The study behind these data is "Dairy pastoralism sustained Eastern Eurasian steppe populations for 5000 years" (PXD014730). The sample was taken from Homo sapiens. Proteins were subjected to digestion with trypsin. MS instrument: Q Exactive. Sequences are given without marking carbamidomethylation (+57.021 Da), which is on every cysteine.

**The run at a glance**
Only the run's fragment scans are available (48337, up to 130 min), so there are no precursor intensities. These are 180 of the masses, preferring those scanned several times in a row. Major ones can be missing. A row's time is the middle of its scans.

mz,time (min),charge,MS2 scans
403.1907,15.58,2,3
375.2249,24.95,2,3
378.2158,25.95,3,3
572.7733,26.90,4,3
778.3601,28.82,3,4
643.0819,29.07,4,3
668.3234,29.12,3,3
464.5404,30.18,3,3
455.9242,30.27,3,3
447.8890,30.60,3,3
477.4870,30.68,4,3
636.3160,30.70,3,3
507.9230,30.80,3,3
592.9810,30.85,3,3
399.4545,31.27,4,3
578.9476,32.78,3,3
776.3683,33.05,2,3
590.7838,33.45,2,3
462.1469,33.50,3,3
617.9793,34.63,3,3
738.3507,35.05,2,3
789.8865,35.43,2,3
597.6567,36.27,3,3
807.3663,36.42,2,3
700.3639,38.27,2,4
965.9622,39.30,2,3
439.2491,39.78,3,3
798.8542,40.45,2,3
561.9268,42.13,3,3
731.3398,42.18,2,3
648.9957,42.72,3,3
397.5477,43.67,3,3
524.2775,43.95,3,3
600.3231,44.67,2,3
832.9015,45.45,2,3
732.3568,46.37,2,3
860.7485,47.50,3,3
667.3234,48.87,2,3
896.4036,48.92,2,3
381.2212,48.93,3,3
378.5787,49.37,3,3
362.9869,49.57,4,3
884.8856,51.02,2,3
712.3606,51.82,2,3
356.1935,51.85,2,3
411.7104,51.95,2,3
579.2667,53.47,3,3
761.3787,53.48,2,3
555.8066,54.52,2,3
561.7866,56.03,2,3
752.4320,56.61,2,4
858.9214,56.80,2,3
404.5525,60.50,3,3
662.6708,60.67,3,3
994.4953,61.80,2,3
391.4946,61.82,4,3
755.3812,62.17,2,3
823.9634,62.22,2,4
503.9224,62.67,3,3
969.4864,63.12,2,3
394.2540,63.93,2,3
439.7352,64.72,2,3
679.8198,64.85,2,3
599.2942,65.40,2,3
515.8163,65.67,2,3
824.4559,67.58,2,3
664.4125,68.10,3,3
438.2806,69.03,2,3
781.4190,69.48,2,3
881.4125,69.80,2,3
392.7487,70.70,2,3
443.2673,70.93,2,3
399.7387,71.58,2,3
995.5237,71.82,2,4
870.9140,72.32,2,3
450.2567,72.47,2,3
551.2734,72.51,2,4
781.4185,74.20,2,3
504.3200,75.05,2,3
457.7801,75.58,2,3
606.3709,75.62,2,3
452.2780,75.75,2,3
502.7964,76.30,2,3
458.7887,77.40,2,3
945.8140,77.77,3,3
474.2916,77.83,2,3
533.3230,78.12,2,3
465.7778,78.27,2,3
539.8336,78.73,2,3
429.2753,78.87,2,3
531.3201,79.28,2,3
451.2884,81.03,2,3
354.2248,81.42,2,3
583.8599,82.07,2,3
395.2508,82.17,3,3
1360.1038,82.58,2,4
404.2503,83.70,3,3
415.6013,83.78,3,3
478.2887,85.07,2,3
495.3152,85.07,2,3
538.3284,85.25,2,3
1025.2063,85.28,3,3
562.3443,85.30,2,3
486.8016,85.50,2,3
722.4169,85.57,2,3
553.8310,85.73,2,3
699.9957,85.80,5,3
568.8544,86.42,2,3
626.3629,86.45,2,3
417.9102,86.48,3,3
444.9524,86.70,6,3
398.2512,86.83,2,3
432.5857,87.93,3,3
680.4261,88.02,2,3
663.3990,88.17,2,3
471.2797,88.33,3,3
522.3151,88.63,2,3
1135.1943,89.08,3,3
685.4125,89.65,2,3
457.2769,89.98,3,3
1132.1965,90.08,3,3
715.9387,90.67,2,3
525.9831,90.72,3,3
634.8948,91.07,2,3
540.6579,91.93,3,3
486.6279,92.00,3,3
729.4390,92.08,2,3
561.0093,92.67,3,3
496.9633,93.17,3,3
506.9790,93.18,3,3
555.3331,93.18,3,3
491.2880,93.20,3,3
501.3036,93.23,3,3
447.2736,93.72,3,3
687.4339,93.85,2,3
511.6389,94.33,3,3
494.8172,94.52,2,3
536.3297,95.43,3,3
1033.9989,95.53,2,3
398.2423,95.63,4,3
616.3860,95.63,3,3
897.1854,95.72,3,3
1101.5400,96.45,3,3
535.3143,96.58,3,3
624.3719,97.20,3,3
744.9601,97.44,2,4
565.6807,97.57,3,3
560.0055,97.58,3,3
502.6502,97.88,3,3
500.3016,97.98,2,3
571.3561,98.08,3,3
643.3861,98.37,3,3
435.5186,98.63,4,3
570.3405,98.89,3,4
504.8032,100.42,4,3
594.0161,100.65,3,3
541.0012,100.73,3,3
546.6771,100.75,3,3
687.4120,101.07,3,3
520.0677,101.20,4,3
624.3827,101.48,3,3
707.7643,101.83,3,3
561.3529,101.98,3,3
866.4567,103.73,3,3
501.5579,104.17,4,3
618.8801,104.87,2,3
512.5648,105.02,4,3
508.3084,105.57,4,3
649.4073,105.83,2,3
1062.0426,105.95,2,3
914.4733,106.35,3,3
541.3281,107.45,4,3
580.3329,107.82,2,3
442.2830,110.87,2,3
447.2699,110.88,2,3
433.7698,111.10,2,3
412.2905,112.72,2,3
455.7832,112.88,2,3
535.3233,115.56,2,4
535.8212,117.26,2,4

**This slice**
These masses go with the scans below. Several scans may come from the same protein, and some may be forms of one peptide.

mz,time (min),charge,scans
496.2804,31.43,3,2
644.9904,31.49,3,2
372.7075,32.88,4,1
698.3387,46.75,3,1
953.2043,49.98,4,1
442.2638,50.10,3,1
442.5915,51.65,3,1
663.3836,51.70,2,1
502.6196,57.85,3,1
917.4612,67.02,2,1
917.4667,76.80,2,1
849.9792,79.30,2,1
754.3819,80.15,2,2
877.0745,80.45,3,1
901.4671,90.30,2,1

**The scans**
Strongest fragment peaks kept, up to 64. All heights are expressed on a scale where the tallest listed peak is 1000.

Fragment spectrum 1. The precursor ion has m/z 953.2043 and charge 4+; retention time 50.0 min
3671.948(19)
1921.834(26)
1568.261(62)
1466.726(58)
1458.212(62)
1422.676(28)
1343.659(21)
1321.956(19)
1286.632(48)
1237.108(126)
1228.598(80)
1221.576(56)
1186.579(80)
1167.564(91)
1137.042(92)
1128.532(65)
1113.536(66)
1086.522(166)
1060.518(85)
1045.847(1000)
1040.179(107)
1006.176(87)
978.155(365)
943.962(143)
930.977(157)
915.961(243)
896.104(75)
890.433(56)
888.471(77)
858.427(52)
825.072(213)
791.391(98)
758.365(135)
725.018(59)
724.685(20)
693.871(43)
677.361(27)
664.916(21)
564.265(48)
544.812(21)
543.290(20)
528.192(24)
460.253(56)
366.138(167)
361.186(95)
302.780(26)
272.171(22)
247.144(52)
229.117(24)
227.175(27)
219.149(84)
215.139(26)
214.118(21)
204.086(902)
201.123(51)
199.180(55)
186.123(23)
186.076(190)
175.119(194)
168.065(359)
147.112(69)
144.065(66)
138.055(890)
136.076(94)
Fragment ions: HexNAc fragment oxonium (138.055) | HexNAc fragment oxonium (144.065) | HexNAc-2H2O oxonium (168.065) | y1 (175.119) | HexNAc-H2O oxonium (186.076) | VN-CO internal (186.123) | VT internal (201.123) | HexNAc oxonium (204.086) | VN internal (214.118) | LT internal (215.139) | a2 (219.149) | b2 (247.144) | b3 (361.186) | HexHexNAc oxonium (366.138) | b4 (460.253) | Hex2HexNAc oxonium (528.192) | b5-H2O (543.290) | y12^2 (693.871) | y18^3 (724.685) | y19^3 (758.365) | y20^3 (791.391) | y21^3 (825.072) | y23^3 (896.104) | y15^2 (915.961) | Y0^3 (978.155) | Y1^3 (1045.847) | y18^2 (1086.522) | Y2^3 (1113.536) | y19-NH3^2 (1128.532) | y19^2 (1137.042) | Y3^3 (1167.564) | y20^2 (1186.579) | Y4^3 (1221.576) | y21-NH3^2 (1228.598) | y21^2 (1237.108) | y22^2 (1286.632) | y23^2 (1343.659) | Y0^2 (1466.726) | Y1^2 (1568.261)
Plausible peptides: {"FVNVTVTPEDQCRPNNVCTGVLTRR with an N-glycan of about 876 Da, composition not settled, taking the precursor as the M+1 isotope peak": 0.90}
Protein: Azurocidin (AZU1, P20160)

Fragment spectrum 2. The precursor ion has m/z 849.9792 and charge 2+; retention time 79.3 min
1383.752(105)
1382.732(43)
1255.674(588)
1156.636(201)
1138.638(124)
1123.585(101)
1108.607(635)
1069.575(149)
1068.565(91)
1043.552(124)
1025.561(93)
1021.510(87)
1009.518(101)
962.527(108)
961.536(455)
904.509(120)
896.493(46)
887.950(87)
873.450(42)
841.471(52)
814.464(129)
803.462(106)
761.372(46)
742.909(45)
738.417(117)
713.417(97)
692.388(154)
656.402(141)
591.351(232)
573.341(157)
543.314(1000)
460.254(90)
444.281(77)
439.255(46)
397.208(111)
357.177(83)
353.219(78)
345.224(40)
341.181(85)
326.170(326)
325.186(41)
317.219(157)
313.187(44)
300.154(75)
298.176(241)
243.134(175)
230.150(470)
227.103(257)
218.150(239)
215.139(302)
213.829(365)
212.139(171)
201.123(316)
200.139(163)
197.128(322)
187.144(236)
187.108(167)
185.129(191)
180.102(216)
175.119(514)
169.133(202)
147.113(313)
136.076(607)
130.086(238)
Fragment ions: y1-NH3 (130.086) | y1 (147.113) | a2 (187.144) | b2-H2O (197.128) | y2-H2O (200.139) | y2-NH3 (201.123) | TK-H2O internal (212.139) | b2 (215.139) | y2 (218.150) | PE internal (227.103) | TK internal (230.150) | b3-H2O (298.176) | EVA internal (300.154) | y3 (317.219) | PEV internal (326.170) | PEVA internal (397.208) | LPEV internal (439.255) | b4 (444.281) | y5 (543.314) | b5-H2O (573.341) | b5 (591.351) | y6 (656.402) | y12^2 (692.388) | b6 (738.417) | y13^2 (742.909) | y7 (803.462) | precursor-NH3^2 (841.471) | b8 (896.493) | y8 (904.509) | y9 (961.536) | b9 (1043.552) | y10 (1108.607) | b10-H2O (1138.638) | b10 (1156.636) | y11 (1255.674) | b12 (1382.732) | y12 (1383.752)
Plausible peptides: {"LTTKFFGTFLPEVAK": 0.99}
Protein: Bactericidal permeability-increasing protein (BPI, P17213)

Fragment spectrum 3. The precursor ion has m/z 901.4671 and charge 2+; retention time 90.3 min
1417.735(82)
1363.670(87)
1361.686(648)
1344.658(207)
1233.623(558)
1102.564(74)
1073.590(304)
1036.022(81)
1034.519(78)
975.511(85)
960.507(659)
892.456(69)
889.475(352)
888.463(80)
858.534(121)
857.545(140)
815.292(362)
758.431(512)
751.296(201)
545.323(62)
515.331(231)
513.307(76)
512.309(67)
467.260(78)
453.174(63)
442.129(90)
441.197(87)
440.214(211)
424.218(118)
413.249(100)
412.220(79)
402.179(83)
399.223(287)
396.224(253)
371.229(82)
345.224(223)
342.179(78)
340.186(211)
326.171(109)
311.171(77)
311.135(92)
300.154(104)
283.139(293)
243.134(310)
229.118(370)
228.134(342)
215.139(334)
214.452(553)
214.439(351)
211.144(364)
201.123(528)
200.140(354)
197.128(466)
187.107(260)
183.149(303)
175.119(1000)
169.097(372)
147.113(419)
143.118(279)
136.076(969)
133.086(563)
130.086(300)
Fragment ions: a2 (143.118) | y1 (175.119) | b4 (342.179) | y3 (345.224) | QCL internal (402.179) | b5-NH3 (424.218) | y5 (515.331) | y7 (758.431) | y8 (889.475) | precursor-H2O^2 (892.456) | y9 (960.507) | y10 (1073.590) | y11 (1233.623) | y12-NH3 (1344.658) | y12 (1361.686)
Plausible peptides: {"LGNGVQCLAMGWGLLGR": 0.98}
Protein: Neutrophil elastase (ELANE, P08246)

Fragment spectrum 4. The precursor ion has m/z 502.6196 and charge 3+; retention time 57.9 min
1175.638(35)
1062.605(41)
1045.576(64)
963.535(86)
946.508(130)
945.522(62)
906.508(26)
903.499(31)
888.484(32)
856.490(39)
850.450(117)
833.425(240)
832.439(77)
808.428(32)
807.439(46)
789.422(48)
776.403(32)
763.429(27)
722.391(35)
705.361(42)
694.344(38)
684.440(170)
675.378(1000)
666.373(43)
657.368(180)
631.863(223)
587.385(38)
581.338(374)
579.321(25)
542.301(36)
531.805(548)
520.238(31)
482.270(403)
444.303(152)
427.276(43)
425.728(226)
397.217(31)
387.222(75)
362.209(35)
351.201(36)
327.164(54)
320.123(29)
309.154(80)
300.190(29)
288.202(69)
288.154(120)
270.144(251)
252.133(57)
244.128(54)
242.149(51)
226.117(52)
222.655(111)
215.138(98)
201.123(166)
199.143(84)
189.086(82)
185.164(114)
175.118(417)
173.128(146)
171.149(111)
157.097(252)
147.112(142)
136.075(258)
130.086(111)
Fragment ions: imm(Y) (136.075) | b2 (157.097) | VV-CO internal (171.149) | TV-CO internal (173.128) | y1 (175.118) | ST internal (189.086) | VV internal (199.143) | TV internal (201.123) | y3^2 (222.655) | b3-H2O (226.117) | LGA internal (242.149) | b3 (244.128) | VST-H2O internal (270.144) | VST internal (288.154) | TVV internal (300.190) | b4-H2O (327.164) | VSTV internal (387.222) | y6^2 (397.217) | y7^2 (425.728) | y3-NH3 (427.276) | y3 (444.303) | y8^2 (482.270) | y9^2 (531.805) | y4-NH3 (542.301) | y10^2 (581.338) | y11^2 (631.863) | b13-H2O^2 (657.368) | b13^2 (666.373) | y12^2 (675.378) | y5-NH3 (705.361) | y5 (722.391) | y6-NH3 (776.403) | y7-H2O (832.439) | y7-NH3 (833.425) | y7 (850.450) | y8-H2O (945.522) | y8-NH3 (946.508) | y8 (963.535) | y9-NH3 (1045.576) | y9 (1062.605) | b12 (1175.638)
Plausible peptides: {"GVSTVVLGAYDLRR": 0.99}
Protein: Azurocidin (AZU1, P20160)

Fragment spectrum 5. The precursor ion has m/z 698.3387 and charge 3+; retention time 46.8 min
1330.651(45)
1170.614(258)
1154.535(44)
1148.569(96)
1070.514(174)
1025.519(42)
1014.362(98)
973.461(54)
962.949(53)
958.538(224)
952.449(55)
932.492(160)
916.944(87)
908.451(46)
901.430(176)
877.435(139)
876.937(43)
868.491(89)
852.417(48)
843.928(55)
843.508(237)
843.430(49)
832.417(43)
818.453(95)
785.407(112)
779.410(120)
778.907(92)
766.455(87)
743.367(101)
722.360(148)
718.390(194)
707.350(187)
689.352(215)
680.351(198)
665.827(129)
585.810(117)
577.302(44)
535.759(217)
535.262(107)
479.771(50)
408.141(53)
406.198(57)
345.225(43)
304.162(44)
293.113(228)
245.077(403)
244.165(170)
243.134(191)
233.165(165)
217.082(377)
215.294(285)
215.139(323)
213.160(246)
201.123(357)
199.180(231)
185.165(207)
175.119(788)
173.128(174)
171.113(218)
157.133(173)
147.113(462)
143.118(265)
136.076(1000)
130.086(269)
Fragment ions: y1-NH3 (130.086) | imm(Y) (136.076) | y1 (147.113) | a2 (217.082) | b2 (245.077) | YEL internal (406.198) | b3 (408.141) | y8^2 (479.771) | y10-NH3^2 (577.302) | y10^2 (585.810) | y11^2 (665.827) | y12^2 (722.360) | y13^2 (778.907) | y13^2 M+1 (779.410) | y14^2 (843.430) | y7 (843.508) | y14^2 M+1 (843.928) | y8 (958.538) | y10 (1170.614) | y11 (1330.651)
Plausible peptides: {"DEYELLCPDN[Deamidated]TRKPVDK": 0.98}
Protein: Lactotransferrin (LTF, P02788)

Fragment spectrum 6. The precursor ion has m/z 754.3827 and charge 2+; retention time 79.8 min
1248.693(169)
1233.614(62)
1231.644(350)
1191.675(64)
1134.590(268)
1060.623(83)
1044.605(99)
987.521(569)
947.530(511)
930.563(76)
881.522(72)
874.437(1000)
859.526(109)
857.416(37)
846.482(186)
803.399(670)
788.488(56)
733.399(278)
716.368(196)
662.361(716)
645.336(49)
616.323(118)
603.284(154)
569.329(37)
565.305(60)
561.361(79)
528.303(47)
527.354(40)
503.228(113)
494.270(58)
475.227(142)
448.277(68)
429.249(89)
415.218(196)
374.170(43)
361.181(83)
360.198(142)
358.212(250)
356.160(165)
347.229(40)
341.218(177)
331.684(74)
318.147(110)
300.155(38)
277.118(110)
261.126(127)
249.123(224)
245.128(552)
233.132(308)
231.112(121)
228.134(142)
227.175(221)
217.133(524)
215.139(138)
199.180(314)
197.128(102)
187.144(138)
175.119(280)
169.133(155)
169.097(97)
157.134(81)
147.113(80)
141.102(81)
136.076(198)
Fragment ions: y1 (175.119) | a2 (249.123) | b2 (277.118) | b3-H2O (356.160) | PFL internal (358.212) | y3 (360.198) | b3 (374.170) | PFLA internal (429.249) | y4 (475.227) | b4-H2O (503.228) | y5 (603.284) | y11^2 (616.323) | y6 (716.368) | y7 (803.399) | y8-NH3 (857.416) | y8 (874.437) | y9 (987.521) | y10 (1134.590) | y11 (1231.644)
Plausible peptides: {"Q[Deamidated]FPFLASIQN[Deamidated]QGR": 0.75, "Q[Deamidated]FPFLASIQNQ[Deamidated]GR": 0.20}
Localization is not certain.
Protein: Azurocidin (AZU1, P20160)

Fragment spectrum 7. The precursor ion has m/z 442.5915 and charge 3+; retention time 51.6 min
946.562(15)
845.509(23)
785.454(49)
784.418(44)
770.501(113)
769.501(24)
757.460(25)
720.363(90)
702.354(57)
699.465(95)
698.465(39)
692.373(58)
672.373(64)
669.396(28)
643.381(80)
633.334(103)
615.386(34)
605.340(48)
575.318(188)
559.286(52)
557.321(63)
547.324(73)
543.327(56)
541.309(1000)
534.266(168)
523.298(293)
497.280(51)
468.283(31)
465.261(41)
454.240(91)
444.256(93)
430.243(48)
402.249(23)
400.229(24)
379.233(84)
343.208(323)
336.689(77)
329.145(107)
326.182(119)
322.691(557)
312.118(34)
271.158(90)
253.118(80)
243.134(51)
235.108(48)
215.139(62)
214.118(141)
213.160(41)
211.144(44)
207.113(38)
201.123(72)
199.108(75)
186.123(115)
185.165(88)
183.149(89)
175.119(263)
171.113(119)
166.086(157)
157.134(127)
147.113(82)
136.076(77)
Fragment ions: PT-CO internal (171.113) | y1 (175.119) | PL-CO internal (183.149) | KG internal (186.123) | PT internal (199.108) | PL internal (211.144) | y4-NH3^2 (214.118) | a2 (215.139) | b2 (243.134) | y5^2 (271.158) | y3-NH3 (326.182) | b6^2 (336.689) | y3 (343.208) | KGFP internal (430.243) | y4 (444.256) | y5-H2O (523.298) | y5 (541.309) | a5 (547.324) | b5 (575.318) | b6 (672.373) | a7 (757.460) | b7 (785.454)
Plausible peptides: {"LQ[Deamidated]KGFPLPTPAR": 0.95}
Protein: Bactericidal permeability-increasing protein (BPI, P17213)

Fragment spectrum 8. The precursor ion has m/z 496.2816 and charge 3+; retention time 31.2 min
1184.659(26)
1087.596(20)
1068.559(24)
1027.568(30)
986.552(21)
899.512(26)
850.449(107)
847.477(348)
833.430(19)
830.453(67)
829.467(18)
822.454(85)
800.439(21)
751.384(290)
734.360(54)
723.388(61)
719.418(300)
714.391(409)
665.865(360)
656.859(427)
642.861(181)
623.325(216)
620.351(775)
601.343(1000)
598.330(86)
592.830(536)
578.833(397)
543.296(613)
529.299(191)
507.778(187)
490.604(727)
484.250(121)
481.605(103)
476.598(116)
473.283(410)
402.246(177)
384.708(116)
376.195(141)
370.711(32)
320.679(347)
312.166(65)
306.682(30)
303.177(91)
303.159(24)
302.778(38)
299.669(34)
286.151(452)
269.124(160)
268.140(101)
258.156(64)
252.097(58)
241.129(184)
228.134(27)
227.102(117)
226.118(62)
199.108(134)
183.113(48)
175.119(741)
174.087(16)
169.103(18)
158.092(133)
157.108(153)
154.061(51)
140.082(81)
Fragment ions: y1-H2O (157.108) | y1-NH3 (158.092) | y1 (175.119) | PT internal (199.108) | EP internal (227.102) | QV internal (228.134) | a2 (258.156) | b2-H2O (268.140) | b2-NH3 (269.124) | b2 (286.151) | y2 (303.177) | b5-NH3^2 (312.166) | b5^2 (320.679) | b6-NH3^2 (376.195) | b6^2 (384.708) | y3 (402.246) | y4 (473.283) | b4 (484.250) | precursor-NH3^3 (490.604) | b8^2 (507.778) | b9^2 (543.296) | b10^2 (592.830) | y10^2 (601.343) | y5 (620.351) | b5-NH3 (623.325) | b11^2 (656.859) | y11^2 (665.865) | y6 (719.418) | b6-NH3 (751.384) | y7-NH3 (830.453) | y7 (847.477) | b7-NH3 (850.449) | y8-NH3 (986.552) | b9-NH3 (1068.559) | y9-NH3 (1087.596) | b10 (1184.659)
Plausible peptides: {"REPTRQVFAVQR": 0.99}
Protein: Neutrophil elastase (ELANE, P08246)

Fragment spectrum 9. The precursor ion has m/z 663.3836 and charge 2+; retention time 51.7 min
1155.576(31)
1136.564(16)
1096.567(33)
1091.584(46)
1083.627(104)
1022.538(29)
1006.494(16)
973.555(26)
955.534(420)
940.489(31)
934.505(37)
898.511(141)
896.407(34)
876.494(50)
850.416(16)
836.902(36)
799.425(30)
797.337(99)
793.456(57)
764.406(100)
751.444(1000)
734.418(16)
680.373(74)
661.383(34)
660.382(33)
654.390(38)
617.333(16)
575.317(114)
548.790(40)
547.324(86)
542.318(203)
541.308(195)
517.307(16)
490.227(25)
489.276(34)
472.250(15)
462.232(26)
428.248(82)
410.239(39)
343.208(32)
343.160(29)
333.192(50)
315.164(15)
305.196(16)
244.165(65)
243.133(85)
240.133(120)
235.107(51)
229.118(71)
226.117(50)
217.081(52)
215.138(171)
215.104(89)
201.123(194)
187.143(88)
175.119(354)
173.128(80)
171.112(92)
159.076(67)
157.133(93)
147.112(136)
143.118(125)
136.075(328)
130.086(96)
The same neutral mass as scan 7, in a different charge state and at about the same time. Shared peaks include scan 7's b2, b5, y1, y3 and y5.
Fragment ions: y1 (175.119) | a2 (215.138) | b2 (243.133) | Q[Deamidated]KG internal (315.164) | KGF internal (333.192) | y3 (343.208) | b4-H2O (410.239) | b4 (428.248) | Q[Deamidated]KGF internal (462.232) | y5 (541.308) | y10^2 (542.318) | a5 (547.324) | b5 (575.317) | y6 (654.390) | y7-NH3 (734.418) | y7 (751.444) | y8 (898.511) | y9 (955.534) | y10 (1083.627)
Plausible peptides: {"LQ[Deamidated]KGFPLPTPAR": 0.98}
Protein: Bactericidal permeability-increasing protein (BPI, P17213)

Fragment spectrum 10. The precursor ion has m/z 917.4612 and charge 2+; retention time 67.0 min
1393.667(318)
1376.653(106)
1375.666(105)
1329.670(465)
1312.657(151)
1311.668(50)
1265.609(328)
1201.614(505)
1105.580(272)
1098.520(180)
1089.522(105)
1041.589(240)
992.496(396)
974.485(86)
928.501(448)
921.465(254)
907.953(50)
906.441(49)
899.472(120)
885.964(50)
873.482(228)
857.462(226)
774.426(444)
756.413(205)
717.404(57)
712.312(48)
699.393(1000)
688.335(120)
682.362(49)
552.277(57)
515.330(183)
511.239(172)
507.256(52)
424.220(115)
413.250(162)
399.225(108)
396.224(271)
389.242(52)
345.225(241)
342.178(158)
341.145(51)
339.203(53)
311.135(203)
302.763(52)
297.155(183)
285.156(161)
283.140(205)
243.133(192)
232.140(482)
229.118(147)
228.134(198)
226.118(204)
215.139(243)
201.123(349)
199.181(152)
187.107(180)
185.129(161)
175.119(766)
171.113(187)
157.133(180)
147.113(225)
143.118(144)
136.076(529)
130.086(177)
Compared with scan 3, the neutral mass is about 31.99 Da heavier. Shared peaks include scan 3's b4, y1, y3 and y5. Moved by the same mass: scan 3's y8 to 921.465, y9 to 992.496, y10 to 1105.580, y11 to 1265.609, y12 to 1393.667.
Fragment ions: a2 (143.118) | b2 (171.113) | y1 (175.119) | y2 (232.140) | b3 (285.156) | b4 (342.178) | y3 (345.225) | b5-NH3 (424.220) | y5 (515.330) | b6-NH3 (552.277) | b7-NH3 (712.312) | y6 (717.404) | y7 (774.426) | y8-CH4SO (857.462) | y8 (921.465) | y9-CH4SO (928.501) | y9 (992.496) | y10-CH4SO (1041.589) | y10 (1105.580) | y11-CH4SO (1201.614) | y11 (1265.609) | y12-CH4SO (1329.670) | y12-NH3 (1376.653) | y12 (1393.667)
Plausible peptides: {"LGNGVQCLAM[Oxidation]GW[Oxidation]GLLGR": 0.90}
Protein: Neutrophil elastase (ELANE, P08246)

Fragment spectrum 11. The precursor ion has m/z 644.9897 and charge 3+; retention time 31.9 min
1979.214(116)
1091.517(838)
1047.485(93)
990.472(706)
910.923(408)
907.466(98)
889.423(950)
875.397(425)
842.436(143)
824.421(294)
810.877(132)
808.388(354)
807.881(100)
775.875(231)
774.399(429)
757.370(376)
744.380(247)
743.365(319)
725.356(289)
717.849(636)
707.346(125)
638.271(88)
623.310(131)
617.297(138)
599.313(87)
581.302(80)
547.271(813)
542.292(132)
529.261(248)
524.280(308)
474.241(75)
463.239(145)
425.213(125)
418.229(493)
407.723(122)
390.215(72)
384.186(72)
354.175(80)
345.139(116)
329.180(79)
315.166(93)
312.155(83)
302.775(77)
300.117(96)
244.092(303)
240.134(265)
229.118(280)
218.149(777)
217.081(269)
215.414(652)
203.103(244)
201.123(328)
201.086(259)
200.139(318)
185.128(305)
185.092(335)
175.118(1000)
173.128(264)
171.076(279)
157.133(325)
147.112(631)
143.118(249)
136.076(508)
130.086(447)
Fragment ions: y1-NH3 (130.086) | y1 (147.112) | TT-H2O internal (185.092) | y2-H2O (200.139) | Q[Deamidated]A internal (201.086) | y2-NH3 (201.123) | TT internal (203.103) | TD internal (217.081) | y2 (218.149) | VQ[Deamidated] internal (229.118) | DQ internal (244.092) | b3 (315.166) | y3-H2O (329.180) | TDQ internal (345.139) | y4 (418.229) | b4-H2O (425.213) | b10-H2O^2 (463.239) | b5-H2O (524.280) | y5-H2O (529.261) | b5 (542.292) | y5 (547.271) | b6-H2O (581.302) | b6 (599.313) | b8-H2O (725.356) | b8 (743.365) | y7-NH3 (757.370) | y7 (774.399) | b9-H2O (824.421) | b9 (842.436) | y8 (889.423) | y9 (990.472) | y10 (1091.517)
Plausible peptides: {"EGKQVGSGVTTDQVQ[Deamidated]AEAK": 0.99}
Protein: Immunoglobulin heavy constant mu (IGHM, P01871) (or a close relative)

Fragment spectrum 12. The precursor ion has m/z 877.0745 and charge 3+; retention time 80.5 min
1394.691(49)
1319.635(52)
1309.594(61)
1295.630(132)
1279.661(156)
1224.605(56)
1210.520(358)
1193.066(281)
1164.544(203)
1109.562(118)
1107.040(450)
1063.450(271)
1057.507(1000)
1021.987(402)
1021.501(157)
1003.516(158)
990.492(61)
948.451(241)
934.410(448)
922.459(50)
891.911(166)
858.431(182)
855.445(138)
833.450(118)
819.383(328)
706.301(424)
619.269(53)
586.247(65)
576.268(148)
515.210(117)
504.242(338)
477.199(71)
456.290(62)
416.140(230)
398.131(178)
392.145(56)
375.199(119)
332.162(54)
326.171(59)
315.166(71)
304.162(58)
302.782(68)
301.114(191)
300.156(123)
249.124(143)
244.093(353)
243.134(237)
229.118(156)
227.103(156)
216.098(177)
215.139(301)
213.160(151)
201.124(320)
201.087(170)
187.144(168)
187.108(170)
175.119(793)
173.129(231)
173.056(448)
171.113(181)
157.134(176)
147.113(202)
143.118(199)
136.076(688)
Fragment ions: VA-CO internal (143.118) | VA internal (171.113) | b2 (173.056) | TV-CO internal (173.129) | y1 (175.119) | EA internal (201.087) | TV internal (201.124) | a3 (216.098) | DL internal (229.118) | b3 (244.093) | b4 (301.114) | y2 (304.162) | y3 (375.199) | FED internal (392.145) | b5-H2O (398.131) | b5 (416.140) | y4 (504.242) | b6 (515.210) | b7 (586.247) | y5 (619.269) | y6 (706.301) | y7 (819.383) | y15^2 (891.911) | y8 (934.410) | y16^2 (948.451) | y17^2 (1021.987) | y18^2 (1057.507) | y9 (1063.450) | y19^2 (1107.040) | y20^2 (1164.544) | y21^2 (1193.066) | y10 (1210.520) | y11 (1309.594)
Plausible peptides: {"DGAGDVAFIRESTVFEDLSDEAER isolated at M+1": 0.99}
Protein: Lactotransferrin (LTF, P02788)

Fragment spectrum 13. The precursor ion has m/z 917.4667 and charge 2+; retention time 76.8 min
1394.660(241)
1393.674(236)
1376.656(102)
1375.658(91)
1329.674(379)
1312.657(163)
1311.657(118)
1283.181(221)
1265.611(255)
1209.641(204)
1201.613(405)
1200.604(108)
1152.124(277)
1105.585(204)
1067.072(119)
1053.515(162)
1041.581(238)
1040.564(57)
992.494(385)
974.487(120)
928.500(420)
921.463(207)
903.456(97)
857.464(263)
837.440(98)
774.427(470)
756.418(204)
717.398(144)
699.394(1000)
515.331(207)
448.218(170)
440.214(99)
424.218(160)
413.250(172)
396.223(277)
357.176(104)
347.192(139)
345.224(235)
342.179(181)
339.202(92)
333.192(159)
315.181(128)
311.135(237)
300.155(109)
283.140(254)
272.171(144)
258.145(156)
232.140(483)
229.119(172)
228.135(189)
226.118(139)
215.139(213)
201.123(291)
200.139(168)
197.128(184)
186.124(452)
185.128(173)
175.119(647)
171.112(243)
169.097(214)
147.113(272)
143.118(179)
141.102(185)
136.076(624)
The same precursor as scan 10, but 10 min later. The peaks in common include that scan's y5, y6, y7, y8, y9, y10, y11 and y12.
Fragment ions: a2 (143.118) | b2 (171.112) | y1 (175.119) | y2 (232.140) | b4 (342.179) | y3 (345.224) | b5-NH3 (424.218) | y5 (515.331) | y6 (717.398) | y7 (774.427) | y8-CH4SO (857.464) | y8 (921.463) | y9-CH4SO (928.500) | y9 (992.494) | y10-CH4SO (1041.581) | b11-CH4SO (1053.515) | y10 (1105.585) | y11-CH4SO (1201.613) | y11 (1265.611) | y12-CH4SO (1329.674) | y12-NH3 (1376.656) | y12 (1393.674)
Plausible peptides: {"LGNGVQCLAM[Oxidation]GW[Oxidation]GLLGR": 0.90}
Protein: Neutrophil elastase (ELANE, P08246)

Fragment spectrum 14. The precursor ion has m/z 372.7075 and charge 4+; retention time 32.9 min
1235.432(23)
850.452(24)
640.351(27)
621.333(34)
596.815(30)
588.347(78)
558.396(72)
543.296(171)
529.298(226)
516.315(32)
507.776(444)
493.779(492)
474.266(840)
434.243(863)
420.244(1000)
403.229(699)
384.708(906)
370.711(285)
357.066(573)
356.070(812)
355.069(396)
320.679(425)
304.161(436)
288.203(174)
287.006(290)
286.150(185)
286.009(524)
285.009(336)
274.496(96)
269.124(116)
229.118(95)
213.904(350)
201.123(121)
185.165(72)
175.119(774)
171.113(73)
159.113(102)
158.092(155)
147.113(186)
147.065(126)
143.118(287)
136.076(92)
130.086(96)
Compared with scan 8, this peptide measures about 0.98 Da heavier. The peaks in common include scan 8's b2, b5^2, b6^2, b8^2, b9^2 and y1. Shifted by that mass: that scan's y2 to 304.161, y3 to 403.229, y4 to 474.266, y5 to 621.333.
Fragment ions: AV-CO internal (143.118) | y1-NH3 (158.092) | AV internal (171.113) | y1 (175.119) | VQ[Deamidated]-CO internal (201.123) | VQ[Deamidated] internal (229.118) | b2-NH3 (269.124) | b2 (286.150) | y2 (304.161) | b5^2 (320.679) | b6^2 (384.708) | y3 (403.229) | b7^2 (434.243) | y4 (474.266) | b8^2 (507.776) | b9^2 (543.296) | y5 (621.333) | b5 (640.351) | b7-NH3 (850.452)
Plausible peptides: {"REPTRQVFAVQ[Deamidated]R": 0.99}
Protein: Neutrophil elastase (ELANE, P08246)

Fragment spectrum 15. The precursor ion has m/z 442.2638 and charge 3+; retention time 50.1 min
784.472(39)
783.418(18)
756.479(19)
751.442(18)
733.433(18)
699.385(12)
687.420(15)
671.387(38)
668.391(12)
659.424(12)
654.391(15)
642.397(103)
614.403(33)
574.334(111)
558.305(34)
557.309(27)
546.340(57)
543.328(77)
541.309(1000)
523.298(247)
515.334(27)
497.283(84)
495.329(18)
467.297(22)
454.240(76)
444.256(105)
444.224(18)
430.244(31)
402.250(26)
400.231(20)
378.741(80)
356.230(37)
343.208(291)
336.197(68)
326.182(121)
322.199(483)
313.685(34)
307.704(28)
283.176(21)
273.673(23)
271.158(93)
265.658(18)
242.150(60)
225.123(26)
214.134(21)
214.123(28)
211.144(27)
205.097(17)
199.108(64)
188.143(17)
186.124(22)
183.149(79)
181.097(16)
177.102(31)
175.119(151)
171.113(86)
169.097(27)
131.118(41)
Compared with scan 9, this peptide measures about 0.98 Da lighter. Recurring here: that scan's y1, y3, y5, y6 and y7. Shifted by that mass: that scan's b2 to 242.150, b5 to 574.334.
Fragment ions: PA internal (169.097) | PT-CO internal (171.113) | y1 (175.119) | GF-CO internal (177.102) | PT-H2O internal (181.097) | PL-CO internal (183.149) | KG internal (186.124) | PT internal (199.108) | GF internal (205.097) | PL internal (211.144) | b4^2 (214.134) | b2-NH3 (225.123) | b2 (242.150) | y5^2 (271.158) | y3-NH3 (326.182) | b6^2 (336.197) | y3 (343.208) | KGFP internal (430.244) | y4 (444.256) | y5-H2O (523.298) | y5 (541.309) | a5 (546.340) | b5-NH3 (557.309) | b5 (574.334) | y6 (654.391) | b6 (671.387) | y7-H2O (733.433) | y7 (751.442) | a7 (756.479) | b7 (784.472)
Plausible peptides: {"LQKGFPLPTPAR": 0.99}
Protein: Bactericidal permeability-increasing protein (BPI, P17213)

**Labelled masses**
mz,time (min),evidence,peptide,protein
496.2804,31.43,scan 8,REPTRQVFAVQR,ELANE
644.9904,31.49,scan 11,EGKQVGSGVTTDQVQ[Deamidated]AEAK,IGHM (or a close relative)
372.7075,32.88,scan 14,REPTRQVFAVQ[Deamidated]R,ELANE
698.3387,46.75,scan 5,DEYELLCPDN[Deamidated]TRKPVDK,LTF
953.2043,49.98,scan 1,"FVNVTVTPEDQCRPNNVCTGVLTRR, glycosylated (about 876 Da of glycan, composition uncertain), taking the precursor as the M+1 isotope peak",AZU1
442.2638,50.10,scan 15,LQKGFPLPTPAR,BPI
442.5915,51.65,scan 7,LQ[Deamidated]KGFPLPTPAR,BPI
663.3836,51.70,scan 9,LQ[Deamidated]KGFPLPTPAR,BPI
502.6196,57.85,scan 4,GVSTVVLGAYDLRR,AZU1
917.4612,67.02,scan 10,LGNGVQCLAM[Oxidation]GW[Oxidation]GLLGR,ELANE
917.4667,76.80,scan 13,LGNGVQCLAM[Oxidation]GW[Oxidation]GLLGR,ELANE
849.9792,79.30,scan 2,LTTKFFGTFLPEVAK,BPI
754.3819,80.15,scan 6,Q[Deamidated]FPFLASIQN[Deamidated]QGR (site uncertain),AZU1
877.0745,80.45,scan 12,DGAGDVAFIRESTVFEDLSDEAER isolated at M+1,LTF
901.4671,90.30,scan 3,LGNGVQCLAMGWGLLGR,ELANE

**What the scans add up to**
- Scans 1, 4 and 6: 3 peptides of Azurocidin (AZU1, P20160). These scans cover residues 37-49, 75-88 and 169-193 of its 251 residues.
- Scans 2, 7, 9 and 15: 2 peptides of Bactericidal permeability-increasing protein (BPI, P17213). These scans cover residues 324-338 and 452-463 of its 487 residues.
- Scans 3, 8, 10, 13 and 14: 2 peptides of Neutrophil elastase (ELANE, P08246). These scans cover residues 92-103 and 145-161 of its 267 residues.
- Scans 5 and 12: 2 peptides of Lactotransferrin (LTF, P02788). These scans cover residues 220-260 of its 710 residues.